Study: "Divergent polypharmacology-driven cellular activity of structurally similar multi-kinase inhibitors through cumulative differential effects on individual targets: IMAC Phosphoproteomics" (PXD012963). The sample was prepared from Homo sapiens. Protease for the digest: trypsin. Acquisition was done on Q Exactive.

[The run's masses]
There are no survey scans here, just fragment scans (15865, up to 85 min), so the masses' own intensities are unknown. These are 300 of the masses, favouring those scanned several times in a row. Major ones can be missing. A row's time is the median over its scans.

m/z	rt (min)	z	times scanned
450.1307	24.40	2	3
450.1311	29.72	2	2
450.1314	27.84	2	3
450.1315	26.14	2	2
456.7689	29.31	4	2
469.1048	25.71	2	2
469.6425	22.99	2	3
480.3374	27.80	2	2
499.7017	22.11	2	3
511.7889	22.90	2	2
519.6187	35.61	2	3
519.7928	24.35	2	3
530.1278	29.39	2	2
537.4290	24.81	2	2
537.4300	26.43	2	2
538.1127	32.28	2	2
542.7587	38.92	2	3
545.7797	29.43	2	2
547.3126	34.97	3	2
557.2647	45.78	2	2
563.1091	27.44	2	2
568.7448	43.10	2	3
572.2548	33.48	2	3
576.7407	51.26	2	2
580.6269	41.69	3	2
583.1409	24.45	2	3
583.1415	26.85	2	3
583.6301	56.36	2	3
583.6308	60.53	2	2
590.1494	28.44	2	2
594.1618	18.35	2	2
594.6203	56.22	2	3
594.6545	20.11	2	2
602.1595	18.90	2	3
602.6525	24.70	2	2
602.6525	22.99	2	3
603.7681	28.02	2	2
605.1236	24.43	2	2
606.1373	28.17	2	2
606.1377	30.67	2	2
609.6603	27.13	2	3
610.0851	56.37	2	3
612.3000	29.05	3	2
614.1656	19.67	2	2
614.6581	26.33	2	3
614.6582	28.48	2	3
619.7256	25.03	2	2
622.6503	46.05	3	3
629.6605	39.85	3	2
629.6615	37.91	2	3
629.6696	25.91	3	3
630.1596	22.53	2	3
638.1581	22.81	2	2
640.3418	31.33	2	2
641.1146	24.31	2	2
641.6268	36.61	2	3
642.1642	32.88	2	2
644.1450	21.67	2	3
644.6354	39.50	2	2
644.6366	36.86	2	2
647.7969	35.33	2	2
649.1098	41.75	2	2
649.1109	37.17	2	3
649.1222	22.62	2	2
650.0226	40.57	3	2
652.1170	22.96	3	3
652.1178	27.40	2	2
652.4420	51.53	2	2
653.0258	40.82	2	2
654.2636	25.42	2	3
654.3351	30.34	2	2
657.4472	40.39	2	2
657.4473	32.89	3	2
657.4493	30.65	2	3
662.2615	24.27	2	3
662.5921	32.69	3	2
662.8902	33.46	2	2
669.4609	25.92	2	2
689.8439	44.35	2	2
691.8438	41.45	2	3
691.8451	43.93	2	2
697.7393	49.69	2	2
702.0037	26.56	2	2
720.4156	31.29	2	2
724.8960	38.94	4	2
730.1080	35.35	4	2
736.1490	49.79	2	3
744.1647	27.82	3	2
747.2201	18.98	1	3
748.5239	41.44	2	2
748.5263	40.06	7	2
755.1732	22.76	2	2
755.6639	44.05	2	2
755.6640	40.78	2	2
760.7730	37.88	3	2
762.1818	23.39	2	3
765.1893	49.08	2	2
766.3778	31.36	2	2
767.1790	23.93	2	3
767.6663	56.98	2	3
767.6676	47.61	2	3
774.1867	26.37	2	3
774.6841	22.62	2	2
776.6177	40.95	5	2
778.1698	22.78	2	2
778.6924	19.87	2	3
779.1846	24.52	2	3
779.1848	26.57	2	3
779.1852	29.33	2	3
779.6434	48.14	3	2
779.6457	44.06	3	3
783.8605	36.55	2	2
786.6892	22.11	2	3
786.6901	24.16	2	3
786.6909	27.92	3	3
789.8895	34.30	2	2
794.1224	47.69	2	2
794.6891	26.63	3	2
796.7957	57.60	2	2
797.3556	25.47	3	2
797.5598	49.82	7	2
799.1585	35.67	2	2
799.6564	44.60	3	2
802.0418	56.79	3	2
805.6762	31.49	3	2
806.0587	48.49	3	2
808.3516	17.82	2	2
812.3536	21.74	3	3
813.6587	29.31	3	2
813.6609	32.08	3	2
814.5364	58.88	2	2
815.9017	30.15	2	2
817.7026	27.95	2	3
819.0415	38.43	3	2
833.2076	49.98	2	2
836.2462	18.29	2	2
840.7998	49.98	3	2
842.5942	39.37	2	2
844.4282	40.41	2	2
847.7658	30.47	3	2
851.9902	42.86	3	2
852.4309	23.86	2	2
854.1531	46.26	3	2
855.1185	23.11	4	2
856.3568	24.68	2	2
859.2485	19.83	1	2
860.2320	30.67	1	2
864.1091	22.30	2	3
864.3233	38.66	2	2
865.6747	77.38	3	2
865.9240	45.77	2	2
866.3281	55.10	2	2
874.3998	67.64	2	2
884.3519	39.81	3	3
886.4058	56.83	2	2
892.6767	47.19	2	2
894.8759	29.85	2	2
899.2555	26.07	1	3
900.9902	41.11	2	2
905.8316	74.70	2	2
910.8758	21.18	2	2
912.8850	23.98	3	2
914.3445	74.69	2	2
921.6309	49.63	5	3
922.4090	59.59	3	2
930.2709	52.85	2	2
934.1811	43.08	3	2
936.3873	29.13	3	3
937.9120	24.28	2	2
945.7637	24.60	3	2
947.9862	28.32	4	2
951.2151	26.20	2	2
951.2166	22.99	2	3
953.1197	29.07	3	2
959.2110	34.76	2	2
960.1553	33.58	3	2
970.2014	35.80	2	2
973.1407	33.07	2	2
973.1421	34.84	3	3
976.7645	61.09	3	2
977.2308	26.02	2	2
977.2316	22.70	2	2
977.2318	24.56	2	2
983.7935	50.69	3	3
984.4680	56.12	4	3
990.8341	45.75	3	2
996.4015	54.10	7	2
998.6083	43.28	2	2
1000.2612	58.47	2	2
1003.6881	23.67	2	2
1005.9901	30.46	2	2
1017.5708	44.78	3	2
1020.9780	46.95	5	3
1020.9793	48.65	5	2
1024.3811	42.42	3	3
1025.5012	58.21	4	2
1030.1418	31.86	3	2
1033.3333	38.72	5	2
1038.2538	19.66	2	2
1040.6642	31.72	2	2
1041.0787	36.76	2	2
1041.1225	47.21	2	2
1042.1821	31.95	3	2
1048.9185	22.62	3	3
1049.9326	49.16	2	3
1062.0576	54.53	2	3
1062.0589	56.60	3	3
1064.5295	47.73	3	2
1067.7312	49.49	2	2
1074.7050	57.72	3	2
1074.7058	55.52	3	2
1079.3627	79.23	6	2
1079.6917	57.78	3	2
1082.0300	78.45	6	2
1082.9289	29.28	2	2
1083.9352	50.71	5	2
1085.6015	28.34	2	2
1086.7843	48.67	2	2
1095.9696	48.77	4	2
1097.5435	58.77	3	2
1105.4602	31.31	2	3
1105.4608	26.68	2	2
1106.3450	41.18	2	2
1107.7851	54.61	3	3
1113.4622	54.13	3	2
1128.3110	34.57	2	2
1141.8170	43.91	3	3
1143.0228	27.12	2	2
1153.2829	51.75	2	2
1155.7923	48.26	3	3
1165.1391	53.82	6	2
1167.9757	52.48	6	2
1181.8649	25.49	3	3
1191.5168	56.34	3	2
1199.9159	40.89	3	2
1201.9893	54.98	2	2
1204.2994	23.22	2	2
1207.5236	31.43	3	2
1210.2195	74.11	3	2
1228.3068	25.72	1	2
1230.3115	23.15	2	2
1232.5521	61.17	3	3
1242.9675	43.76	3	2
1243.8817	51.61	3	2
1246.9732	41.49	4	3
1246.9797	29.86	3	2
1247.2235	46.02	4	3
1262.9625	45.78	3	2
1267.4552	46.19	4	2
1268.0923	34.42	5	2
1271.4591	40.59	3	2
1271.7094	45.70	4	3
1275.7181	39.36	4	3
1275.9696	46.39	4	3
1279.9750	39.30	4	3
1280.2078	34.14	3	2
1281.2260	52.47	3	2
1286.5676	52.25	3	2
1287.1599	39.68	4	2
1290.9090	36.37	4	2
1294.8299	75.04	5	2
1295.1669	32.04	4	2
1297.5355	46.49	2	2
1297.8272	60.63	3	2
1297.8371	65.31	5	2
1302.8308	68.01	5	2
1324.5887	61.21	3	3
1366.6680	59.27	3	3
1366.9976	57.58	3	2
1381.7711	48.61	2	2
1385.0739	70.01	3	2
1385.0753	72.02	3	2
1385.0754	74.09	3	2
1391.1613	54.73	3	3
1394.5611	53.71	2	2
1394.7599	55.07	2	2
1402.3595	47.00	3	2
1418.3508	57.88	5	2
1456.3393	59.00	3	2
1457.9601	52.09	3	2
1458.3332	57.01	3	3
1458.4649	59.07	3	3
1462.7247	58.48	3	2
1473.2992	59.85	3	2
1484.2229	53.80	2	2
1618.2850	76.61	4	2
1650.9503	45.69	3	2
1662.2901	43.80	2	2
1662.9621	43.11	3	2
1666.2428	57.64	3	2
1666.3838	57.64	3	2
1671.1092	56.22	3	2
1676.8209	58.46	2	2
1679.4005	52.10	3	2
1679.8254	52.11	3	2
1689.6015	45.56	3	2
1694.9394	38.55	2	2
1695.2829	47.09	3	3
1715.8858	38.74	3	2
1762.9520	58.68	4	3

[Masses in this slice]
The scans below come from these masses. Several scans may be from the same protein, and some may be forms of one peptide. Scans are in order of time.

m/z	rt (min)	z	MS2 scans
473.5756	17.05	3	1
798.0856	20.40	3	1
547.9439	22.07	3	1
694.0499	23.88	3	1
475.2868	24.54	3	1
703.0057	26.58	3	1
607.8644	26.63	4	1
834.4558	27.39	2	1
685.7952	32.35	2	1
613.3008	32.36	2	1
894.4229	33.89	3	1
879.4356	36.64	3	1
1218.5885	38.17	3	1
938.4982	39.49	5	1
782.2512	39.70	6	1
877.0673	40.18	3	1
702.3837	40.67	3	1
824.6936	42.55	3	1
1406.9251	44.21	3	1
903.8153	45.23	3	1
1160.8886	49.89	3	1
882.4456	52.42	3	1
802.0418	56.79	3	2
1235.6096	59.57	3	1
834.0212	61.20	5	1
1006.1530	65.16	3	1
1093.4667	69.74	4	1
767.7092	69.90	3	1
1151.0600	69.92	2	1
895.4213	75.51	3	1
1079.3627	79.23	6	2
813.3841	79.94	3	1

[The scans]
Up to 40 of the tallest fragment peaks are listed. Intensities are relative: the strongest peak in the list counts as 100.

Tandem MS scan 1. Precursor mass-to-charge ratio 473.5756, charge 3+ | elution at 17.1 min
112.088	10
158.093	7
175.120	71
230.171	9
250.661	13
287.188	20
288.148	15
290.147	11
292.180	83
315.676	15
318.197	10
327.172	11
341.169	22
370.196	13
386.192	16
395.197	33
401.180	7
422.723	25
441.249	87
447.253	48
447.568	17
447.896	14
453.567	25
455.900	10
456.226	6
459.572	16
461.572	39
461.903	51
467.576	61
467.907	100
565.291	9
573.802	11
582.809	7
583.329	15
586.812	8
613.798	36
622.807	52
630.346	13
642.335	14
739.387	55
Candidate: [TMT6plex]-ERDVDREDR (prob. 85%)
Protein: Eukaryotic translation initiation factor 3 subunit A (EIF3A, Q14152)
Identified fragments: {"immonium R-17": 112.088, "y(1)-17": 158.093, "y(1)": 175.120, "whole tag": 230.171, "y(4)(2+)": 288.148, "y(2)": 290.147, "b(3)(2+)": 315.676, "y(6)-18(2+)": 386.192, "y(6)(2+)": 395.197, "y(3)-18": 401.180, "b(5)(2+)": 422.723, "p-18(3+)": 467.576, "p-17(3+)": 467.907, "b(7)(2+)": 565.291, "b(8)-18(2+)": 613.798, "b(8)(2+)": 622.807, "b(3)": 630.346}

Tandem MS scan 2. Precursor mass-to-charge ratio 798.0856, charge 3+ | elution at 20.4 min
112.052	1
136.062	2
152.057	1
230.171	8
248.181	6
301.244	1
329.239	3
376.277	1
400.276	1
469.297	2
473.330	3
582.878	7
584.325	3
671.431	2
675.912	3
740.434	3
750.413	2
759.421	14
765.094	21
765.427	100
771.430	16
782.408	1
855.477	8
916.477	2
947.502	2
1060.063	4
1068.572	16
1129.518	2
Candidate: [TMT6plex]-VAS[Phospho]DTEEADRTSSK[TMT6plex]K[TMT6plex] isolated at M+1 (prob. 99%)
Protein: Arginine-glutamic acid dipeptide repeats protein (RERE, Q9P2R6)
Identified fragments: {"whole tag": 230.171, "a(1)": 301.244, "b(1)": 329.239, "y(1)": 376.277, "b(2)": 400.276, "b(3)-98": 469.297, "y(6)(2+)": 582.878, "b(4)-98": 584.325, "y(8)(2+)": 675.912, "y(9)(2+)": 740.434, "p-98(3+)": 765.094, "p-98(3+) iso1": 765.427, "y(11)(2+)": 855.477, "y(13)-98(2+)": 947.502, "b(9)-98": 1129.518}

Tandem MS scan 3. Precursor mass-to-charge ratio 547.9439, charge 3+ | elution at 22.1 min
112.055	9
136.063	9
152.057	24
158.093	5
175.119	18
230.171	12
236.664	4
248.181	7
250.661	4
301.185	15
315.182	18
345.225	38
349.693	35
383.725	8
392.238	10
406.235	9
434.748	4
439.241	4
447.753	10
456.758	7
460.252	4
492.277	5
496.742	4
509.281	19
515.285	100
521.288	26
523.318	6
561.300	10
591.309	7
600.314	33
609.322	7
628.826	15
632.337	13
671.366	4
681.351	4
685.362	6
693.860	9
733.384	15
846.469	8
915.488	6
Candidate: [TMT6plex]-RNES[Phospho]LTATDGLR (prob. 99%)
Protein: SH3 and PX domain-containing protein 2A (SH3PXD2A, Q5TCZ1)
Identified fragments: {"y(1)-17": 158.093, "y(1)": 175.119, "whole tag": 230.171, "b(2)(2+)": 250.661, "b(3)(2+)": 315.182, "y(3)": 345.225, "b(4)-98(2+)": 349.693, "b(5)-98(2+)": 406.235, "b(6)-98(2+)": 456.758, "y(4)": 460.252, "b(7)-98(2+)": 492.277, "b(6)-18(2+)": 496.742, "p-98(3+)": 515.285, "y(5)": 561.300, "b(9)-98(2+)": 600.314, "b(10)-98(2+)": 628.826, "y(6)": 632.337, "b(11)-98(2+)": 685.362, "y(7)": 733.384, "y(8)": 846.469, "y(9)-98": 915.488}

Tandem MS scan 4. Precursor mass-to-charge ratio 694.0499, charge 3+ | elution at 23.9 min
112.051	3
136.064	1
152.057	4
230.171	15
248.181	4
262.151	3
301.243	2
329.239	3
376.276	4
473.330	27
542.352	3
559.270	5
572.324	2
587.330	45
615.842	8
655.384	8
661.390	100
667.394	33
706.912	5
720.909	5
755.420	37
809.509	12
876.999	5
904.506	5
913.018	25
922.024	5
Candidate: [TMT6plex]-VNEEK[TMT6plex]DGPIS[Phospho]PK[TMT6plex] (prob. 99%)
Protein: PH-interacting protein (PHIP, Q8WWQ0)
Identified fragments: {"whole tag": 230.171, "a(1)": 301.243, "b(1)": 329.239, "y(1)": 376.276, "y(2)": 473.330, "y(3)-98": 542.352, "b(3)": 572.324, "b(6)(2+)": 587.330, "b(7)(2+)": 615.842, "p-98(3+)": 661.390, "b(9)(2+)": 720.909, "b(10)-98(2+)": 755.420, "y(6)-98": 809.509}

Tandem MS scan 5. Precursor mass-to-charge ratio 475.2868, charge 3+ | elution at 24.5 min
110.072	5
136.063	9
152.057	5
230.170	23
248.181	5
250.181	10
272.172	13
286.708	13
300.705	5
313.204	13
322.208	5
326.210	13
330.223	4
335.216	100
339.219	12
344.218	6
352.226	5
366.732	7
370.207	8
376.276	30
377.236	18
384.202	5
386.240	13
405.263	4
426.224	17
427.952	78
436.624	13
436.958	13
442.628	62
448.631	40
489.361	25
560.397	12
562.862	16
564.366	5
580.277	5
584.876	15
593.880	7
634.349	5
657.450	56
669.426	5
Candidate: [TMT6plex]-LRTS[Phospho]PALK[TMT6plex] (prob. 98%)
Protein: Centrosomal protein of 170 kDa (CEP170, Q5SW79)
Identified fragments: {"whole tag": 230.170, "b(2)(2+)": 250.181, "b(3)(2+)": 300.705, "b(4)-98(2+)": 335.216, "y(1)": 376.276, "b(4)(2+)": 384.202, "p-98(3+)": 442.628, "y(2)": 489.361, "y(3)": 560.397, "y(4)": 657.450, "b(4)-98": 669.426}

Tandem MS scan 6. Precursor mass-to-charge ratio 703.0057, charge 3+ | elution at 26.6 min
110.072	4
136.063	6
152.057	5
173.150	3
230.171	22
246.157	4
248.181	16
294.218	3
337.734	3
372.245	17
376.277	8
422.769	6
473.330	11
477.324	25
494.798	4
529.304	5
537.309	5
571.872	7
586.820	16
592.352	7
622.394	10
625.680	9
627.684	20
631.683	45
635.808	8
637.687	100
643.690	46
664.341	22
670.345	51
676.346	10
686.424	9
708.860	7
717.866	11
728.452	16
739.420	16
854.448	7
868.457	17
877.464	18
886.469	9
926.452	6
Candidate: [TMT6plex]-K[TMT6plex]SS[Phospho]TSGS[Phospho]DFDTK[TMT6plex] (prob. 75%); alternatively [TMT6plex]-K[TMT6plex]SS[Phospho]TS[Phospho]GSDFDTK[TMT6plex] (prob. 10%); alternatively [TMT6plex]-K[TMT6plex]S[Phospho]STSGS[Phospho]DFDTK[TMT6plex] (prob. 5%)
The site of the modification is ambiguous.
Protein: Transcriptional regulator ATRX (ATRX, P46100)
Identified fragments (top candidate): {"whole tag": 230.171, "b(1)(2+)": 294.218, "b(2)(2+)": 337.734, "b(3)-98(2+)": 372.245, "y(1)": 376.277, "b(4)-98(2+)": 422.769, "y(2)": 477.324, "b(6)-98(2+)": 494.798, "y(3)": 592.352, "b(8)-98(2+)": 635.808, "p-98(3+)": 670.345, "y(4)": 739.420, "y(5)": 854.448}

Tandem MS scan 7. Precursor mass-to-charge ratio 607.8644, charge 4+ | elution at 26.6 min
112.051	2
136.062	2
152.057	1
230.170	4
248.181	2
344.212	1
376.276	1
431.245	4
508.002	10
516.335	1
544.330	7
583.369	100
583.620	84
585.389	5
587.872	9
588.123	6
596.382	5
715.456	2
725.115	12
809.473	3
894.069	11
Candidate: [TMT6plex]-NSIPVS[Phospho]PVRPK[TMT6plex]PIEK[TMT6plex] (prob. 99%)
Protein: SH3 and PX domain-containing protein 2A (SH3PXD2A, Q5TCZ1)
Identified fragments: {"whole tag": 230.170, "b(1)": 344.212, "y(1)": 376.276, "b(2)": 431.245, "y(9)(3+)": 508.002, "a(3)": 516.335, "b(3)": 544.330, "p-98(4+)": 583.369, "p-98(4+) iso1": 583.620, "y(6)(2+)": 585.389, "y(4)": 715.456, "b(6)-98": 809.473, "y(12)-98(2+)": 894.069}

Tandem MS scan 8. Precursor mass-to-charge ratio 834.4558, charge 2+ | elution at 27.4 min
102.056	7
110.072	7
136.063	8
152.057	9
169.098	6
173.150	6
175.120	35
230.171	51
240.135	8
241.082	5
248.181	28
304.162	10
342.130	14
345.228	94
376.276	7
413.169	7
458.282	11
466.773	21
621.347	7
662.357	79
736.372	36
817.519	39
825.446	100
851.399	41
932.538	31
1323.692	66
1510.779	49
Candidate: [TMT6plex]-DLYDDK[TMT6plex]DGLR (prob. 99%)
Protein: Splicing factor 3A subunit 3 (SF3A3, Q12874)
Identified fragments: {"y(1)": 175.120, "whole tag": 230.171, "y(3)": 345.228, "b(2)": 458.282, "y(6)(2+)": 466.773, "b(3)": 621.347, "b(7)(2+)": 662.357, "b(4)": 736.372, "y(5)": 817.519, "p-18(2+)": 825.446, "b(5)": 851.399, "y(6)": 932.538, "b(7)": 1323.692}

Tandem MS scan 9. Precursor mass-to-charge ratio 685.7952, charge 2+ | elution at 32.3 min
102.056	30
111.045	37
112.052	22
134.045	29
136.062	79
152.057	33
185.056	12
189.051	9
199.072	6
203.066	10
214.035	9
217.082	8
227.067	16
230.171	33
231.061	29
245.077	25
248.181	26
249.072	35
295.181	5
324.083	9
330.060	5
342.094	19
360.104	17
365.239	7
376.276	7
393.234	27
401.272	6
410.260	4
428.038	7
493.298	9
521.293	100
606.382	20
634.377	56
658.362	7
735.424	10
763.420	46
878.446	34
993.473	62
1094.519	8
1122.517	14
Candidate: [TMT6plex]-YQIEDDEDD (prob. 99%)
Protein: Protein timeless homolog (TIMELESS, Q9UNS1)
Identified fragments: {"immonium E": 102.056, "y(1)": 134.045, "internal ED-28": 217.082, "internal ED-18": 227.067, "whole tag": 230.171, "y(2)-18": 231.061, "internal ED": 245.077, "y(2)": 249.072, "y(3)-18": 360.104, "a(1)": 365.239, "b(1)": 393.234, "a(2)": 493.298, "b(2)": 521.293, "a(3)": 606.382, "b(3)": 634.377, "a(4)": 735.424, "b(4)": 763.420, "b(5)": 878.446, "b(6)": 993.473, "a(7)": 1094.519, "b(7)": 1122.517}

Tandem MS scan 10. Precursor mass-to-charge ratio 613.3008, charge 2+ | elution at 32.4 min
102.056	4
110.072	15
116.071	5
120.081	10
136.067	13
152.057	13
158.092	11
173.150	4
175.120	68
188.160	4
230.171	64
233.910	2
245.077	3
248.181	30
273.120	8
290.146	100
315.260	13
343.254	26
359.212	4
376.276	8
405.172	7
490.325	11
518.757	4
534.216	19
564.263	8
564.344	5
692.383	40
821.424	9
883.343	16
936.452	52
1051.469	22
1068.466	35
Candidate: [TMT6plex]-LFSDEDDR (prob. 99%)
Protein: Protein lin-9 homolog (LIN9, Q5TKA1)
Identified fragments: {"immonium E": 102.056, "immonium F": 120.081, "y(1)-17": 158.092, "y(1)": 175.120, "whole tag": 230.171, "internal DE": 245.077, "y(2)-17": 273.120, "y(2)": 290.146, "a(1)": 315.260, "b(1)": 343.254, "y(3)": 405.172, "b(2)": 490.325, "y(4)": 534.216, "b(4)": 692.383, "b(5)": 821.424, "y(7)": 883.343, "b(6)": 936.452}

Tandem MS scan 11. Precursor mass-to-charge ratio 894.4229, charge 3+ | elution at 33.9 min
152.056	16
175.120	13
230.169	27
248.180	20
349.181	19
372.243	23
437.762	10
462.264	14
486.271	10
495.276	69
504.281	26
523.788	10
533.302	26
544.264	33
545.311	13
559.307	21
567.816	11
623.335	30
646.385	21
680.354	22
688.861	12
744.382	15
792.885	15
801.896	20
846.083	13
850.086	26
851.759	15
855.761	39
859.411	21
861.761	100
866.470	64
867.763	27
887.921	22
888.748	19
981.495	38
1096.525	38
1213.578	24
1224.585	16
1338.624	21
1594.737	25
Candidate: [TMT6plex]-K[TMT6plex]SS[Phospho]MDGAQNQDDGYLALSSR (prob. 60%); alternatively [TMT6plex]-K[TMT6plex]S[Phospho]SMDGAQNQDDGYLALSSR (prob. 40%)
The site of the modification is ambiguous.
Protein: Neuron navigator 2 (NAV2, Q8IVL1)
Identified fragments (top candidate): {"y(1)": 175.120, "whole tag": 230.169, "y(3)": 349.181, "b(3)-98(2+)": 372.243, "b(4)-98(2+)": 437.762, "y(4)": 462.264, "b(5)-98(2+)": 495.276, "b(6)-98(2+)": 523.788, "y(5)": 533.302, "b(5)(2+)": 544.264, "b(7)-98(2+)": 559.307, "b(8)-98(2+)": 623.335, "y(6)": 646.385, "b(9)-98(2+)": 680.354, "b(10)-98(2+)": 744.382, "b(11)-98(2+)": 801.896, "b(12)-98(2+)": 859.411, "p-98(3+)": 861.761, "y(8)": 866.470, "b(13)-98(2+)": 887.921, "p-17(3+)": 888.748, "y(9)": 981.495, "y(10)": 1096.525, "y(11)": 1224.585, "y(12)": 1338.624, "y(15)": 1594.737}

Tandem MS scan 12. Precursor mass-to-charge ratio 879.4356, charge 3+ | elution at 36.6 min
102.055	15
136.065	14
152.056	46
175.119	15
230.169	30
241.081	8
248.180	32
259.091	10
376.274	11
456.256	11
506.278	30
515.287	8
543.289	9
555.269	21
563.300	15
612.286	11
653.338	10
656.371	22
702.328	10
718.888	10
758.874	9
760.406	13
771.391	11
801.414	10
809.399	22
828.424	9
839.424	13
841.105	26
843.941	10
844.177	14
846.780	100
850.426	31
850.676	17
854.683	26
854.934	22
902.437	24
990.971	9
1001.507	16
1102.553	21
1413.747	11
Candidate: [TMT6plex]-RRGS[Phospho]DIDNPTLTVMDISPPSR (prob. 99%)
Protein: Mitogen-activated protein kinase kinase kinase 2 (MAP3K2, Q9Y2U5)
Identified fragments: {"y(1)": 175.119, "whole tag": 230.169, "y(4)": 456.256, "b(7)-98(2+)": 506.278, "y(5)": 543.289, "b(7)(2+)": 555.269, "b(8)-98(2+)": 563.300, "b(8)(2+)": 612.286, "y(6)": 656.371, "b(10)-18(2+)": 702.328, "b(11)-98(2+)": 718.888, "b(11)-18(2+)": 758.874, "y(7)": 771.391, "b(12)-18(2+)": 809.399, "p-98(3+)": 846.780, "y(8)": 902.437, "b(15)(2+)": 990.971, "y(9)": 1001.507, "y(10)": 1102.553, "y(13)": 1413.747}

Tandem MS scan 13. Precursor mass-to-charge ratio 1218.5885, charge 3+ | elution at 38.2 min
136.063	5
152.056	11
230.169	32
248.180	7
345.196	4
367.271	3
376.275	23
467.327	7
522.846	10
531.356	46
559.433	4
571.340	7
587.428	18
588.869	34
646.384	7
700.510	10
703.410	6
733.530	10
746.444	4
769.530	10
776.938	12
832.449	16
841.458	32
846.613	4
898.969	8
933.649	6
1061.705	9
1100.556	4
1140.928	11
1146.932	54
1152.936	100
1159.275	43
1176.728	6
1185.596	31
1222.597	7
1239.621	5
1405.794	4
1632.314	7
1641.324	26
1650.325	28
Candidate: [TMT6plex]-K[TMT6plex]LS[Phospho]SSS[Phospho]EPYEEDEFNDDQSIK[TMT6plex]K[TMT6plex] isolated at M+2 (prob. 30%); alternatively [TMT6plex]-K[TMT6plex]LS[Phospho]S[Phospho]SSEPYEEDEFNDDQSIK[TMT6plex]K[TMT6plex] isolated at M+2 (prob. 20%); alternatively [TMT6plex]-K[TMT6plex]LS[Phospho]SS[Phospho]SEPYEEDEFNDDQSIK[TMT6plex]K[TMT6plex] isolated at M+2 (prob. 15%); alternatively [TMT6plex]-K[TMT6plex]LSS[Phospho]SS[Phospho]EPYEEDEFNDDQSIK[TMT6plex]K[TMT6plex] isolated at M+2 (prob. 10%)
The site of the modification is ambiguous.
Protein: SWI/SNF-related matrix-associated actin-dependent regulator of chromatin subfamily A containing DEAD/H box 1 (SMARCAD1, Q9H4L7), if the peptide is right
Identified fragments (top candidate): {"whole tag": 230.169, "y(2)(2+)": 367.271, "y(1)": 376.275, "y(4)(2+)": 467.327, "y(5)-17(2+)": 522.846, "y(5)(2+)": 531.356, "a(1)": 559.433, "b(1)": 587.428, "y(6)(2+)": 588.869, "y(7)(2+)": 646.384, "b(2)": 700.510, "y(8)(2+)": 703.410, "y(2)": 733.530, "b(3)-98": 769.530, "y(9)(2+)": 776.938, "y(10)-18(2+)": 832.449, "y(10)(2+)": 841.458, "y(3)": 846.613, "y(11)(2+)": 898.969, "y(4)": 933.649, "y(5)": 1061.705, "y(6)": 1176.728, "y(16)(2+)": 1222.597, "b(7)-98": 1239.621, "y(8)": 1405.794}

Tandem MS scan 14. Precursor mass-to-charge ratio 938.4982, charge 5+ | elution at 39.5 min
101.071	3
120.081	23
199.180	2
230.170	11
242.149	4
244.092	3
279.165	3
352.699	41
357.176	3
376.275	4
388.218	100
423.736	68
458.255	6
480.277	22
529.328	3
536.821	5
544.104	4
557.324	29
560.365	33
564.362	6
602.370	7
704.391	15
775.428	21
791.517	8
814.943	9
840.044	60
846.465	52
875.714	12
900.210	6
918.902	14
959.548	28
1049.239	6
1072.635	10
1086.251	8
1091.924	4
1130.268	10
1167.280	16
Candidate: [TMT6plex]-GGNVFAALIQDQS[Phospho]EEEEEEEK[TMT6plex]HPPK[TMT6plex]PAK[TMT6plex]PEK[TMT6plex] isolated at M+2 (prob. 75%); alternatively [TMT6plex]-GGNVFAALIQDQ[Deamidated]S[Phospho]EEEEEEEK[TMT6plex]HPPK[TMT6plex]PAK[TMT6plex]PEK[TMT6plex] isolated at M+1 (prob. 10%); alternatively [TMT6plex]-GGNVFAALIQ[Deamidated]DQS[Phospho]EEEEEEEK[TMT6plex]HPPK[TMT6plex]PAK[TMT6plex]PEK[TMT6plex] isolated at M+1 (prob. 5%)
Deamidation and a 13C precursor both add about 1 Da.
Protein: ATP-binding cassette sub-family F member 1 (ABCF1, Q8NE71)
Identified fragments (top candidate): {"immonium Q": 101.071, "immonium F": 120.081, "whole tag": 230.170, "internal IQ": 242.149, "internal QD": 244.092, "internal IQD": 357.176, "y(1)": 376.275, "b(3)": 458.255, "a(4)": 529.328, "b(4)": 557.324, "y(9)(3+)": 560.365, "y(6)(2+)": 564.362, "y(3)": 602.370, "b(5)": 704.391, "b(6)": 775.428, "y(8)(2+)": 791.517, "y(9)(2+)": 840.044, "b(7)": 846.465, "b(8)": 959.548, "b(9)": 1072.635}

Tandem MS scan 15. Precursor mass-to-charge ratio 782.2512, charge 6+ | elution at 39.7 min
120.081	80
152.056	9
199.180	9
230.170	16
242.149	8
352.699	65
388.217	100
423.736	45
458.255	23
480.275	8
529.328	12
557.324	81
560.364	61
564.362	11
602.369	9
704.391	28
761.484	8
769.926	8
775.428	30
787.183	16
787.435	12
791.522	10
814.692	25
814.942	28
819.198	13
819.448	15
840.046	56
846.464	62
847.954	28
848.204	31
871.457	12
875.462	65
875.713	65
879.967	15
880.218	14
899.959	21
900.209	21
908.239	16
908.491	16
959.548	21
Candidate: [TMT6plex]-GGNVFAALIQDQS[Phospho]EEEEEEEK[TMT6plex]HPPK[TMT6plex]PAK[TMT6plex]PEK[TMT6plex] isolated at M+2 (prob. 80%)
Protein: ATP-binding cassette sub-family F member 1 (ABCF1, Q8NE71), if the peptide is right
Identified fragments: {"immonium F": 120.081, "whole tag": 230.170, "internal IQ": 242.149, "b(3)": 458.255, "a(4)": 529.328, "b(4)": 557.324, "y(9)(3+)": 560.364, "y(6)(2+)": 564.362, "y(3)": 602.369, "b(5)": 704.391, "b(6)": 775.428, "y(8)(2+)": 791.522, "y(9)(2+)": 840.046, "b(7)": 846.464, "b(8)": 959.548}

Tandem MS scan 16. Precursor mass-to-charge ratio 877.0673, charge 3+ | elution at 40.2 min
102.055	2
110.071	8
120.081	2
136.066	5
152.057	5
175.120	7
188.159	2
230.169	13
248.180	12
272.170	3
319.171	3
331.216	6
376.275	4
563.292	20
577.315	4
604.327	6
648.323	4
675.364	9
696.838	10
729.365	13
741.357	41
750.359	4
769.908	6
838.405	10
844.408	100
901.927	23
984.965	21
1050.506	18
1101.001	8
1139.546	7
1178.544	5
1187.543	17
Candidate: [TMT6plex]-TWSAPYDGERPSPEPS[Phospho]PFGSR (prob. 99%)
Protein: FHF complex subunit HOOK-interacting protein 1B (FHIP1B, Q8N612)
Identified fragments: {"immonium E": 102.055, "immonium F": 120.081, "y(1)": 175.120, "whole tag": 230.169, "y(3)": 319.171, "b(1)": 331.216, "y(5)": 563.292, "b(3)": 604.327, "y(12)-98(2+)": 648.323, "b(4)": 675.364, "b(10)(2+)": 696.838, "y(7)-98": 729.365, "y(14)-98(2+)": 741.357, "p-98(3+)": 844.408, "b(14)(2+)": 901.927, "b(16)-98(2+)": 984.965, "b(7)": 1050.506, "y(20)-98(2+)": 1101.001, "y(11)-98": 1139.546}

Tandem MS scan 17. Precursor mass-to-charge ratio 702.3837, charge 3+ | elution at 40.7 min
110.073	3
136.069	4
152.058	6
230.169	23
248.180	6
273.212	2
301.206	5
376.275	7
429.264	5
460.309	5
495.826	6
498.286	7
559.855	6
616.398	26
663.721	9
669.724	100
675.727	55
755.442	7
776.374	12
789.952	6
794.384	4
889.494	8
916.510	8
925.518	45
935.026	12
Candidate: [TMT6plex]-AQS[Phospho]YDIQAWK[TMT6plex]K[TMT6plex] (prob. 99%)
Protein: PH-interacting protein (PHIP, Q8WWQ0)
Identified fragments: {"whole tag": 230.169, "a(1)": 273.212, "b(1)": 301.206, "y(1)": 376.275, "b(2)": 429.264, "y(3)(2+)": 460.309, "y(4)(2+)": 495.826, "b(3)-98": 498.286, "y(5)(2+)": 559.855, "y(6)(2+)": 616.398, "p-98(3+)": 669.724, "y(8)(2+)": 755.442, "b(5)-98": 776.374, "y(9)-98(2+)": 789.952}

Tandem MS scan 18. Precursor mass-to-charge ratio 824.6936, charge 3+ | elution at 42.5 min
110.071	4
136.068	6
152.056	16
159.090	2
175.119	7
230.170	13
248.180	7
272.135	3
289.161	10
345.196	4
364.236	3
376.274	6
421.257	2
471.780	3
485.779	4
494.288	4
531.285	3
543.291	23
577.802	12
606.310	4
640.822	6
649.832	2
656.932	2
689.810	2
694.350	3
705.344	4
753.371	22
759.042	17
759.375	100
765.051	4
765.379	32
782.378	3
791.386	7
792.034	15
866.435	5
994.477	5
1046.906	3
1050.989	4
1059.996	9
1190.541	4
Candidate: [TMT6plex]-DILRNEDS[Phospho]GS[Phospho]ETAYLENR isolated at M+1 (prob. 98%)
Protein: Coiled-coil domain-containing protein 14 (CCDC14, Q49A88)
Identified fragments: {"y(1)": 175.119, "whole tag": 230.170, "y(2)-17": 272.135, "y(2)": 289.161, "b(1)": 345.196, "b(4)(2+)": 364.236, "b(5)(2+)": 421.257, "b(6)(2+)": 485.779, "y(4)": 531.285, "b(7)(2+)": 543.291, "b(8)-98(2+)": 577.802, "b(9)-98(2+)": 606.310, "b(10)-98(2+)": 689.810, "y(5)": 694.350, "y(7)": 866.435}

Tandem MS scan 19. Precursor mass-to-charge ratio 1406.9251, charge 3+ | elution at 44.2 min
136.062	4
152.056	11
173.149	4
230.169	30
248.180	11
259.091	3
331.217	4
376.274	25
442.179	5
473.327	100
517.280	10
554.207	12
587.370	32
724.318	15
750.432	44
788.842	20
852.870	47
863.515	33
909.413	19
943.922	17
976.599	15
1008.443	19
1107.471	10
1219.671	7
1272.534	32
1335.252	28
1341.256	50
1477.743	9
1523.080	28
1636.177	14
Candidate: [TMT6plex]-TGEEREEEEEEQIS[Phospho]ESES[Phospho]EDEENEIIYNPK[TMT6plex] isolated at M+1 (prob. 60%); alternatively [TMT6plex]-TGEEREEEEEEQIS[Phospho]ES[Phospho]ESEDEENEIIYNPK[TMT6plex] isolated at M+1 (prob. 35%)
The site of the modification is ambiguous.
Protein: Splicing factor 3A subunit 3 (SF3A3, Q12874)
Identified fragments (top candidate): {"whole tag": 230.169, "internal EE": 259.091, "b(1)": 331.217, "y(1)": 376.274, "y(2)": 473.327, "b(3)": 517.280, "y(3)": 587.370, "b(10)(2+)": 724.318, "y(4)": 750.432, "b(11)(2+)": 788.842, "b(12)(2+)": 852.870, "y(5)": 863.515, "b(13)(2+)": 909.413, "b(14)-98(2+)": 943.922, "y(6)": 976.599, "b(15)-98(2+)": 1008.443}

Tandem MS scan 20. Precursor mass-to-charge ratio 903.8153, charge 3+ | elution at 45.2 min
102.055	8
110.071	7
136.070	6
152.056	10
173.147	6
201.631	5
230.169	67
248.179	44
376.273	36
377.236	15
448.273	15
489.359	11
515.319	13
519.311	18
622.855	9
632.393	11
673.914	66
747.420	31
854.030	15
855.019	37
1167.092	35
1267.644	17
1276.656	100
Candidate: [TMT6plex]-FAALDNEEEDK[TMT6plex]EEEIIK[TMT6plex] (prob. 99%)
Protein: ATP-binding cassette sub-family F member 1 (ABCF1, Q8NE71)
Identified fragments: {"immonium E": 102.055, "whole tag": 230.169, "y(1)": 376.273, "b(1)": 377.236, "b(2)": 448.273, "y(2)": 489.359, "b(3)": 519.311, "b(4)": 632.393, "y(7)(2+)": 673.914, "b(5)": 747.420}

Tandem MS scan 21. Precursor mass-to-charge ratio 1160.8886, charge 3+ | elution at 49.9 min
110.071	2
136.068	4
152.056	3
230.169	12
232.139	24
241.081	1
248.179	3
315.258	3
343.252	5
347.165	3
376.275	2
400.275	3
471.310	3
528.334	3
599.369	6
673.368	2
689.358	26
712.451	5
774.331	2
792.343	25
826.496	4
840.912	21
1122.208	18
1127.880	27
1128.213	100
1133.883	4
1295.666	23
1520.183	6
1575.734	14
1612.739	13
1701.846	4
Candidate: [TMT6plex]-LGAGALNAGS[Phospho]YASLEDTSDK[TMT6plex]LDGTASEDGR isolated at M+1 (prob. 45%); alternatively [TMT6plex]-LGAGALNAGSYAS[Phospho]LEDTSDK[TMT6plex]LDGTASEDGR isolated at M+1 (prob. 35%)
The site of the modification is ambiguous.
Protein: CLIP-associating protein 2 (CLASP2, O75122)
Identified fragments (top candidate): {"whole tag": 230.169, "y(2)": 232.139, "a(1)": 315.258, "b(1)": 343.252, "y(3)": 347.165, "b(2)": 400.275, "b(3)": 471.310, "b(4)": 528.334, "b(5)": 599.369, "y(11)(2+)": 689.358, "b(6)": 712.451, "y(8)-18": 774.331, "y(8)": 792.343, "b(7)": 826.496, "y(14)(2+)": 840.912, "b(22)-98(2+)": 1295.666, "b(16)-98": 1701.846}

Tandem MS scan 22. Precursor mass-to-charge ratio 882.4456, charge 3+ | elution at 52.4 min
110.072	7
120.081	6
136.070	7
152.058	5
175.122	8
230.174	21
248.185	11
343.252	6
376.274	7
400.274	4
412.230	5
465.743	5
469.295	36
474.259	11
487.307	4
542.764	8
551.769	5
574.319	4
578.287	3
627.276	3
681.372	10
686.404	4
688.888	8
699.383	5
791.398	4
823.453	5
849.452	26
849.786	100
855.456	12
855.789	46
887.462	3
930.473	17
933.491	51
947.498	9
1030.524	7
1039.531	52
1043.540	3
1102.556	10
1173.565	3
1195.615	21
Candidate: [TMT6plex]-LGS[Phospho]PDYGNSALLSLPGYRPTTR isolated at M+1 (prob. 95%)
Protein: Nuclear mitotic apparatus protein 1 (NUMA1, Q14980)
Identified fragments: {"y(1)": 175.122, "b(1)": 343.252, "b(2)": 400.274, "y(8)-17(2+)": 465.743, "b(3)-98": 469.295, "y(4)": 474.259, "y(10)(2+)": 574.319, "b(5)-98": 681.372, "y(15)(2+)": 823.453, "p-98(3+)": 849.452, "p-98(3+) iso1": 849.786, "y(8)-17": 930.473, "y(17)(2+)": 933.491, "y(8)": 947.498, "y(19)-18(2+)": 1030.524, "y(19)(2+)": 1039.531, "y(9)-17": 1043.540, "y(21)-98(2+)": 1102.556, "b(10)-98": 1173.565}

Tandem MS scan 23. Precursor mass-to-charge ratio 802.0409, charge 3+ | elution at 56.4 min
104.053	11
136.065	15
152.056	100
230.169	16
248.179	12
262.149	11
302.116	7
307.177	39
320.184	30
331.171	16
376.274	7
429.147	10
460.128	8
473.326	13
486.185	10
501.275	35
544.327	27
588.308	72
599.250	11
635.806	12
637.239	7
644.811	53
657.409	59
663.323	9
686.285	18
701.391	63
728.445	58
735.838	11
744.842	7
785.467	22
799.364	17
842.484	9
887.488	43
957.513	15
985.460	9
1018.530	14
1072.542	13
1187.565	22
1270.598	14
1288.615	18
Candidate: [TMT6plex]-NSLLAGGDDDTMSVISGIS[Phospho]SR (prob. 80%); alternatively [TMT6plex]-NSLLAGGDDDTMSVISGISS[Phospho]R (prob. 10%)
The site of the modification is ambiguous.
Protein: Cohesin subunit SA-2 (STAG2, Q8N3U4)
Identified fragments (top candidate): {"immonium M": 104.053, "whole tag": 230.169, "y(2)": 262.149, "y(3)-98": 331.171, "y(3)": 429.147, "y(5)-98": 501.275, "b(3)": 544.327, "y(6)-98": 588.308, "y(5)": 599.250, "b(4)": 657.409, "y(6)": 686.285, "y(7)-98": 701.391, "b(5)": 728.445, "b(6)": 785.467, "y(7)": 799.364, "b(7)": 842.484, "y(9)-98": 887.488, "b(8)": 957.513, "y(9)": 985.460, "y(10)-98": 1018.530, "b(9)": 1072.542, "b(10)": 1187.565, "b(11)-18": 1270.598, "b(11)": 1288.615}

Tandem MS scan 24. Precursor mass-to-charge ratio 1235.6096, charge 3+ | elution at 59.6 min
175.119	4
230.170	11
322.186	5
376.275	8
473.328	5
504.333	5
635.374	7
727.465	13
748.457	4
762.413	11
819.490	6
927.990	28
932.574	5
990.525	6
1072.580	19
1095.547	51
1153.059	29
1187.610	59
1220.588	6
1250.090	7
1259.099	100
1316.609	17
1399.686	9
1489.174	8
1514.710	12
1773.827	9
Candidate: [TMT6plex]-IRLDETDDPDDYGDRESGC[Carbamidomethyl]SFVLALMQK[TMT6plex] isolated at M+1 (prob. 90%)
Protein: Calpain-1 catalytic subunit (CAPN1, P07384)
Identified fragments: {"whole tag": 230.170, "y(1)": 376.275, "y(2)": 504.333, "y(3)": 635.374, "b(4)": 727.465, "y(4)": 748.457, "y(5)": 819.490, "y(14)(2+)": 927.990, "y(6)": 932.574, "b(7)": 1072.580, "y(17)(2+)": 1095.547, "y(18)(2+)": 1153.059, "b(8)": 1187.610, "y(20)-18(2+)": 1250.090, "y(20)(2+)": 1259.099, "y(21)(2+)": 1316.609, "b(10)": 1399.686, "y(24)(2+)": 1489.174, "b(11)": 1514.710}

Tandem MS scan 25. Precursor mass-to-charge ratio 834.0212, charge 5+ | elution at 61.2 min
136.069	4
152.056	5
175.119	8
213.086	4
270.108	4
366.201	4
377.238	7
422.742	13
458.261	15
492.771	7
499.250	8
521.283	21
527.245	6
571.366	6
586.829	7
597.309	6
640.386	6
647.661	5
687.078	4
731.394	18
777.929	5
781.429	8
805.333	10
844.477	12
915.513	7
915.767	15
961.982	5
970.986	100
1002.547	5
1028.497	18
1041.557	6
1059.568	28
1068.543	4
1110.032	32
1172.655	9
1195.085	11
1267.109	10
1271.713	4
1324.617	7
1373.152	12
Candidate: [TMT6plex]-VLEC[Carbamidomethyl]LASGIVM[Oxidation]PDGSGIYDPC[Carbamidomethyl]EK[TMT6plex]EATDAIGHLDR isolated at M+3 (prob. 99%)
Protein: Interleukin enhancer-binding factor 3 (ILF3, Q12906)
Identified fragments: {"y(1)": 175.119, "internal PD": 213.086, "internal PDG": 270.108, "y(9)(2+)": 499.250, "internal PDGSGI": 527.245, "b(3)": 571.366, "y(5)": 597.309, "y(15)(3+)": 647.661, "b(4)": 731.394, "y(12)(2+)": 777.929, "y(7)": 781.429, "b(5)": 844.477, "b(6)": 915.513, "y(23)(3+)": 915.767, "y(15)-18(2+)": 961.982, "y(15)(2+)": 970.986, "b(7)": 1002.547, "y(16)(2+)": 1028.497, "b(8)-18": 1041.557, "b(8)": 1059.568, "y(10)": 1068.543, "y(17)(2+)": 1110.032, "b(9)": 1172.655, "y(19)(2+)": 1195.085, "y(21)(2+)": 1267.109, "b(10)": 1271.713, "y(22)(2+)": 1324.617, "y(23)(2+)": 1373.152}

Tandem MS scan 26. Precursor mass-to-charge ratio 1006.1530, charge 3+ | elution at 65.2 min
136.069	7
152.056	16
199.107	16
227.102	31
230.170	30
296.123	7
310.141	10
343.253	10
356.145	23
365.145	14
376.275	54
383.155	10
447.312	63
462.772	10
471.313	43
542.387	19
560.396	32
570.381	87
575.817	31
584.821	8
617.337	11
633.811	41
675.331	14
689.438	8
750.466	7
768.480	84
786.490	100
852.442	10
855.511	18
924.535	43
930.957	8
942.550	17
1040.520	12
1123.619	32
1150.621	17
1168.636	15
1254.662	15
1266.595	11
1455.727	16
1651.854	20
Candidate: [TMT6plex]-LQVPTPEEMSNLT[Phospho]PESS[Phospho]PELAK[TMT6plex] isolated at M+1 (prob. 95%)
Protein: Serine/threonine-protein kinase BRSK2 (BRSK2, Q8IWQ3)
Identified fragments: {"internal PT": 199.107, "internal PE": 227.102, "whole tag": 230.170, "b(1)": 343.253, "internal PEE": 356.145, "y(1)": 376.275, "y(2)": 447.312, "b(2)": 471.313, "a(3)": 542.387, "y(3)": 560.396, "b(3)": 570.381, "y(9)-98(2+)": 584.821, "y(9)(2+)": 633.811, "y(10)-98(2+)": 675.331, "y(4)": 689.438, "b(5)-18": 750.466, "b(5)": 768.480, "y(5)": 786.490, "y(6)-98": 855.511, "y(7)-98": 942.550, "y(7)": 1040.520, "b(8)": 1123.619, "y(9)-98": 1168.636, "b(9)": 1254.662, "b(11)": 1455.727, "b(13)-98": 1651.854}

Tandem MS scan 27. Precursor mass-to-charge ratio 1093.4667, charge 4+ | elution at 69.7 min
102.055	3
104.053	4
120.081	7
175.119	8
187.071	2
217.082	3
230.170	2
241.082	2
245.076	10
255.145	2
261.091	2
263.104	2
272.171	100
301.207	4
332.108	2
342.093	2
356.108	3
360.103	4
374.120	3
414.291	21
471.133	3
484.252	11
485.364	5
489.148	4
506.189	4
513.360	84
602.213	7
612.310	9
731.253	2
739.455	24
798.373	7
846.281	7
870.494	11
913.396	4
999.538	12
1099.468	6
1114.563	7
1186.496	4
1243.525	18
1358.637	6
Candidate: [TMT6plex]-ALVPEMEDEDEEDDSEDAINEFDFLGSGEDGEGAPDPR isolated at M+1 (prob. 75%); alternatively [TMT6plex]-ALVPEMEDEDEEDDSEDAIN[Deamidated]EFDFLGSGEDGEGAPDPR (prob. 10%)
Deamidation and a 13C precursor both add about 1 Da.
Protein: Striatin-4 (STRN4, Q9NRL3)
Identified fragments (top candidate): {"immonium E": 102.055, "immonium M": 104.053, "immonium F": 120.081, "y(1)": 175.119, "internal DA": 187.071, "internal SE": 217.082, "whole tag": 230.170, "internal ED": 245.076, "y(2)-17": 255.145, "internal EM": 261.091, "internal FD": 263.104, "y(2)": 272.171, "b(1)": 301.207, "internal DSE": 332.108, "internal DED-18": 342.093, "internal EDE-18": 356.108, "internal DED": 360.103, "internal EDE": 374.120, "b(2)": 414.291, "y(4)": 484.252, "a(3)": 485.364, "internal EDED": 489.148, "internal NEFD": 506.189, "b(3)": 513.360, "internal PEMED": 602.213, "y(6)": 612.310, "internal PEMEDE": 731.253, "b(5)": 739.455, "y(8)": 798.373, "b(6)": 870.494, "y(9)": 913.396, "b(7)": 999.538, "y(11)": 1099.468, "b(8)": 1114.563, "y(12)": 1186.496, "y(13)": 1243.525, "b(10)": 1358.637}

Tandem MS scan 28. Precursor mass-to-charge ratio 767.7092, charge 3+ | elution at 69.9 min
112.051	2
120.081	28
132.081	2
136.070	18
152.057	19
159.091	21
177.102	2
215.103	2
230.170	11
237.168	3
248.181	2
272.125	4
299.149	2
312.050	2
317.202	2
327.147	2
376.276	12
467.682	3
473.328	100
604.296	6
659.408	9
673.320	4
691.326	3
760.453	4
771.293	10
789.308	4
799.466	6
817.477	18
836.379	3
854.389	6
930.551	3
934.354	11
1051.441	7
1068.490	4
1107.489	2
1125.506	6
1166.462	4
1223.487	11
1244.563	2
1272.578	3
Candidate: [TMT6plex]-SSS[Phospho]MSYVDGFIGTWPK[TMT6plex] isolated at M+1 (prob. 55%); alternatively [TMT6plex]-SS[Phospho]SMSYVDGFIGTWPK[TMT6plex] isolated at M+1 (prob. 40%)
The site of the modification is ambiguous.
Protein: Calmodulin-regulated spectrin-associated protein 2 (CAMSAP2, Q08AD1)
Identified fragments (top candidate): {"immonium F": 120.081, "immonium W": 159.091, "internal VD": 215.103, "whole tag": 230.170, "y(2)(2+)": 237.168, "internal VDG": 272.125, "b(1)": 317.202, "y(1)": 376.276, "y(2)": 473.328, "b(4)-98": 604.296, "y(3)": 659.408, "b(5)-98": 691.326, "y(4)": 760.453, "b(5)-18": 771.293, "b(5)": 789.308, "y(5)-18": 799.466, "y(5)": 817.477, "b(6)-98": 854.389, "b(6)-18": 934.354, "b(7)": 1051.441, "b(8)-98": 1068.490, "b(9)-98": 1125.506, "b(8)": 1166.462, "b(9)": 1223.487, "b(10)-98": 1272.578}

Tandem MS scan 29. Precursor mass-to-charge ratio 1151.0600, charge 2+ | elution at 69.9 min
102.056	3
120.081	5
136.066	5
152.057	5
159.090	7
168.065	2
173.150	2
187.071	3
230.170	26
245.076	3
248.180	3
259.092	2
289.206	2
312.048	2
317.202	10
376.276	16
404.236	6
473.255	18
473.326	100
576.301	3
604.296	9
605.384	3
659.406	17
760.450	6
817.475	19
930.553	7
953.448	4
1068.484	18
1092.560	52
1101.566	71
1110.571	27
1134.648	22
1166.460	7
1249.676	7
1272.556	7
Candidate: [TMT6plex]-SSS[Phospho]MSYVDGFIGTWPK[TMT6plex] isolated at M+1 (prob. 75%); alternatively [TMT6plex]-SSSMS[Phospho]YVDGFIGTWPK[TMT6plex] isolated at M+1 (prob. 20%)
The site of the modification is ambiguous.
Protein: Calmodulin-regulated spectrin-associated protein 2 (CAMSAP2, Q08AD1)
Identified fragments (top candidate): {"immonium F": 120.081, "immonium W": 159.090, "whole tag": 230.170, "a(1)": 289.206, "b(1)": 317.202, "y(1)": 376.276, "b(2)": 404.236, "b(3)-98": 473.255, "y(2)": 473.326, "b(4)-98": 604.296, "y(3)": 659.406, "y(4)": 760.450, "y(5)": 817.475, "y(6)": 930.553, "b(8)-98": 1068.484, "p-98(2+)": 1101.566, "y(8)": 1134.648, "b(8)": 1166.460, "y(9)": 1249.676}

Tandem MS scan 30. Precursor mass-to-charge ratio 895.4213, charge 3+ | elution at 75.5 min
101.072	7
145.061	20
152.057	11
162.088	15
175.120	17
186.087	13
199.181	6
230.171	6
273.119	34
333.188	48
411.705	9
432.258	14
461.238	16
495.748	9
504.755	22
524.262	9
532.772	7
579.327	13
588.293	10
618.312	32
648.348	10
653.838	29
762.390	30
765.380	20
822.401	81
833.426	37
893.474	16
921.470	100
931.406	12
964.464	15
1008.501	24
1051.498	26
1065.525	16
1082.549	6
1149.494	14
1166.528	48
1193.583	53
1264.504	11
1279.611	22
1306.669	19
Candidate: [TMT6plex]-LC[Carbamidomethyl]DFGVSGQLIDSMANS[Phospho]FVGTR isolated at M+1 (prob. 99%)
Protein: Dual specificity mitogen-activated protein kinase kinase 1 (MAP2K1, Q02750) (or a close relative)
Identified fragments: {"immonium Q": 101.072, "internal SG": 145.061, "y(1)": 175.120, "internal GQ": 186.087, "whole tag": 230.171, "internal SGQ": 273.119, "y(3)": 333.188, "y(4)": 432.258, "y(5)": 579.327, "b(3)": 618.312, "y(6)-98": 648.348, "y(7)-98": 762.390, "b(4)": 765.380, "b(5)": 822.401, "y(8)-98": 833.426, "a(6)": 893.474, "b(6)": 921.470, "y(8)": 931.406, "y(9)-98": 964.464, "b(7)": 1008.501, "y(10)-98": 1051.498, "b(8)": 1065.525, "y(11)-98": 1166.528, "b(9)": 1193.583, "y(11)": 1264.504, "y(12)-98": 1279.611, "b(10)": 1306.669}

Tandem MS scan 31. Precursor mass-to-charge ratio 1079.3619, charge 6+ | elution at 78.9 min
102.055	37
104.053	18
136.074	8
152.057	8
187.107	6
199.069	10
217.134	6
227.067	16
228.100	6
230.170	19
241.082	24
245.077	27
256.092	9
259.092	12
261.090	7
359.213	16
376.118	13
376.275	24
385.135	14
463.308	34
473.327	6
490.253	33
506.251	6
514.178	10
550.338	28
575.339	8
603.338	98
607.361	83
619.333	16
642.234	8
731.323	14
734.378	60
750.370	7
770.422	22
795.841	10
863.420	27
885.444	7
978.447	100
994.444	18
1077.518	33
Candidate: unassigned

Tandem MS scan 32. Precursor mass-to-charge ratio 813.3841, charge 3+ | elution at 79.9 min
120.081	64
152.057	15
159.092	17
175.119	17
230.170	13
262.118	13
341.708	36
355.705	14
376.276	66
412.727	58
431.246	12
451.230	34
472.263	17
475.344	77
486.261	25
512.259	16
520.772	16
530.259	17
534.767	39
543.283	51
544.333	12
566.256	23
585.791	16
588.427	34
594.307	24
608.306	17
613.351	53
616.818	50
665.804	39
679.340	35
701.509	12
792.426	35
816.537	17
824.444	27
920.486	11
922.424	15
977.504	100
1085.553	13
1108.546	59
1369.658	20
Candidate: [TMT6plex]-SNIS[Phospho]PNFNFMGQLLDFER (prob. 99%)
Protein: Dual specificity protein phosphatase 9 (DUSP9, Q99956) (or a close relative)
Identified fragments: {"immonium F": 120.081, "y(1)": 175.119, "whole tag": 230.170, "internal NF": 262.118, "b(2)": 431.246, "y(3)": 451.230, "b(3)": 544.333, "y(4)": 566.256, "b(4)-98": 613.351, "y(5)": 679.340, "y(6)": 792.426, "b(6)-98": 824.444, "y(7)": 920.486, "b(6)": 922.424, "y(8)": 977.504, "b(8)-98": 1085.553, "y(9)": 1108.546, "y(11)": 1369.658}

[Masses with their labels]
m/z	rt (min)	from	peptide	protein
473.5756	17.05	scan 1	[TMT6plex]-ERDVDREDR	EIF3A
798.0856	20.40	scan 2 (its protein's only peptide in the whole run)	[TMT6plex]-VAS[Phospho]DTEEADRTSSK[TMT6plex]K[TMT6plex] isolated at M+1	RERE (rests on one peptide)
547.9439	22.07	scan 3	[TMT6plex]-RNES[Phospho]LTATDGLR	SH3PXD2A
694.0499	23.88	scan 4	[TMT6plex]-VNEEK[TMT6plex]DGPIS[Phospho]PK[TMT6plex]	PHIP
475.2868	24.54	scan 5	[TMT6plex]-LRTS[Phospho]PALK[TMT6plex]	CEP170
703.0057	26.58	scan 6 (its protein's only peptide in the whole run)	[TMT6plex]-K[TMT6plex]SS[Phospho]TSGS[Phospho]DFDTK[TMT6plex] (site uncertain)	ATRX (rests on one peptide)
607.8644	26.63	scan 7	[TMT6plex]-NSIPVS[Phospho]PVRPK[TMT6plex]PIEK[TMT6plex]	SH3PXD2A
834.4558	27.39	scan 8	[TMT6plex]-DLYDDK[TMT6plex]DGLR	SF3A3
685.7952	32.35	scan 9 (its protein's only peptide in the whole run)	[TMT6plex]-YQIEDDEDD	TIMELESS (rests on one peptide)
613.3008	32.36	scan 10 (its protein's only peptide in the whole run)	[TMT6plex]-LFSDEDDR	LIN9 (rests on one peptide)
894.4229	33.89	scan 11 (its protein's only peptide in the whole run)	[TMT6plex]-K[TMT6plex]SS[Phospho]MDGAQNQDDGYLALSSR (site uncertain)	NAV2 (rests on one peptide)
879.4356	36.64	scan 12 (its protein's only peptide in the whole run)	[TMT6plex]-RRGS[Phospho]DIDNPTLTVMDISPPSR	MAP3K2 (rests on one peptide)
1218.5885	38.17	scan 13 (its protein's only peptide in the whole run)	[TMT6plex]-K[TMT6plex]LS[Phospho]SSS[Phospho]EPYEEDEFNDDQSIK[TMT6plex]K[TMT6plex] isolated at M+2 (only a guess)	SMARCAD1, if the peptide is right (rests on one peptide)
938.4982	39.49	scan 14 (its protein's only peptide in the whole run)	[TMT6plex]-GGNVFAALIQDQS[Phospho]EEEEEEEK[TMT6plex]HPPK[TMT6plex]PAK[TMT6plex]PEK[TMT6plex] isolated at M+2 (uncertain)	ABCF1 (rests on one peptide)
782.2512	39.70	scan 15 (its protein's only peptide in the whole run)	[TMT6plex]-GGNVFAALIQDQS[Phospho]EEEEEEEK[TMT6plex]HPPK[TMT6plex]PAK[TMT6plex]PEK[TMT6plex] isolated at M+2 (uncertain)	ABCF1, if the peptide is right (rests on one peptide)
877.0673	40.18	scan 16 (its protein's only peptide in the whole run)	[TMT6plex]-TWSAPYDGERPSPEPS[Phospho]PFGSR	FHIP1B (rests on one peptide)
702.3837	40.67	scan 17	[TMT6plex]-AQS[Phospho]YDIQAWK[TMT6plex]K[TMT6plex]	PHIP
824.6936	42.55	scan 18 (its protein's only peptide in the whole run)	[TMT6plex]-DILRNEDS[Phospho]GS[Phospho]ETAYLENR isolated at M+1	CCDC14 (rests on one peptide)
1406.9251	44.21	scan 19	[TMT6plex]-TGEEREEEEEEQIS[Phospho]ESES[Phospho]EDEENEIIYNPK[TMT6plex] isolated at M+1 (site uncertain)	SF3A3
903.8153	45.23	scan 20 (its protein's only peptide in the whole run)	[TMT6plex]-FAALDNEEEDK[TMT6plex]EEEIIK[TMT6plex]	ABCF1 (rests on one peptide)
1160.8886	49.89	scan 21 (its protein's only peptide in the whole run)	[TMT6plex]-LGAGALNAGS[Phospho]YASLEDTSDK[TMT6plex]LDGTASEDGR isolated at M+1 (site uncertain)	CLASP2 (rests on one peptide)
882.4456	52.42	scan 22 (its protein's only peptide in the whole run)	[TMT6plex]-LGS[Phospho]PDYGNSALLSLPGYRPTTR isolated at M+1	NUMA1 (rests on one peptide)
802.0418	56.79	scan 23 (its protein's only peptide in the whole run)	[TMT6plex]-NSLLAGGDDDTMSVISGIS[Phospho]SR (site uncertain)	STAG2 (rests on one peptide)
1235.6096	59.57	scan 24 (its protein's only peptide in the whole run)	[TMT6plex]-IRLDETDDPDDYGDRESGC[Carbamidomethyl]SFVLALMQK[TMT6plex] isolated at M+1	CAPN1 (rests on one peptide)
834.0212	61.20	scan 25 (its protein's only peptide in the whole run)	[TMT6plex]-VLEC[Carbamidomethyl]LASGIVM[Oxidation]PDGSGIYDPC[Carbamidomethyl]EK[TMT6plex]EATDAIGHLDR isolated at M+3	ILF3 (rests on one peptide)
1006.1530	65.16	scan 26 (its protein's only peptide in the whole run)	[TMT6plex]-LQVPTPEEMSNLT[Phospho]PESS[Phospho]PELAK[TMT6plex] isolated at M+1	BRSK2 (rests on one peptide)
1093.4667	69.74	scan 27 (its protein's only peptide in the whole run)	[TMT6plex]-ALVPEMEDEDEEDDSEDAINEFDFLGSGEDGEGAPDPR isolated at M+1 (uncertain)	STRN4 (rests on one peptide)
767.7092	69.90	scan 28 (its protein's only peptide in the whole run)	[TMT6plex]-SSS[Phospho]MSYVDGFIGTWPK[TMT6plex] isolated at M+1 (site uncertain)	CAMSAP2 (rests on one peptide)
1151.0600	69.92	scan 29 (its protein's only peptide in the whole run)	[TMT6plex]-SSS[Phospho]MSYVDGFIGTWPK[TMT6plex] isolated at M+1 (site uncertain)	CAMSAP2 (rests on one peptide)
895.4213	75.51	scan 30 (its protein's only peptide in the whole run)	[TMT6plex]-LC[Carbamidomethyl]DFGVSGQLIDSMANS[Phospho]FVGTR isolated at M+1	MAP2K1 (or a close relative) (rests on one peptide)
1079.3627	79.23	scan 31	unknown	-
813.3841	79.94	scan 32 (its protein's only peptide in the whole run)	[TMT6plex]-SNIS[Phospho]PNFNFMGQLLDFER	DUSP9 (or a close relative) (rests on one peptide)

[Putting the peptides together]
- Scans 3 and 7: 2 peptides of SH3 and PX domain-containing protein 2A (SH3PXD2A, Q5TCZ1). These scans cover residues 999-1010 and 1051-1065 of its 1133 residues.
- Scans 4 and 17: 2 peptides of PH-interacting protein (PHIP, Q8WWQ0). These scans cover residues 902-913 and 1313-1323 of its 1821 residues.
- Scans 8 and 19: 2 peptides of Splicing factor 3A subunit 3 (SF3A3, Q12874). These scans cover residues 59-68 and 352-381 of its 501 residues.
- Scans 14 and 20: 2 peptides of ATP-binding cassette sub-family F member 1 (ABCF1, Q8NE71). These scans cover residues 128-158 and 193-209 of its 845 residues. Scan 15 may belong here too.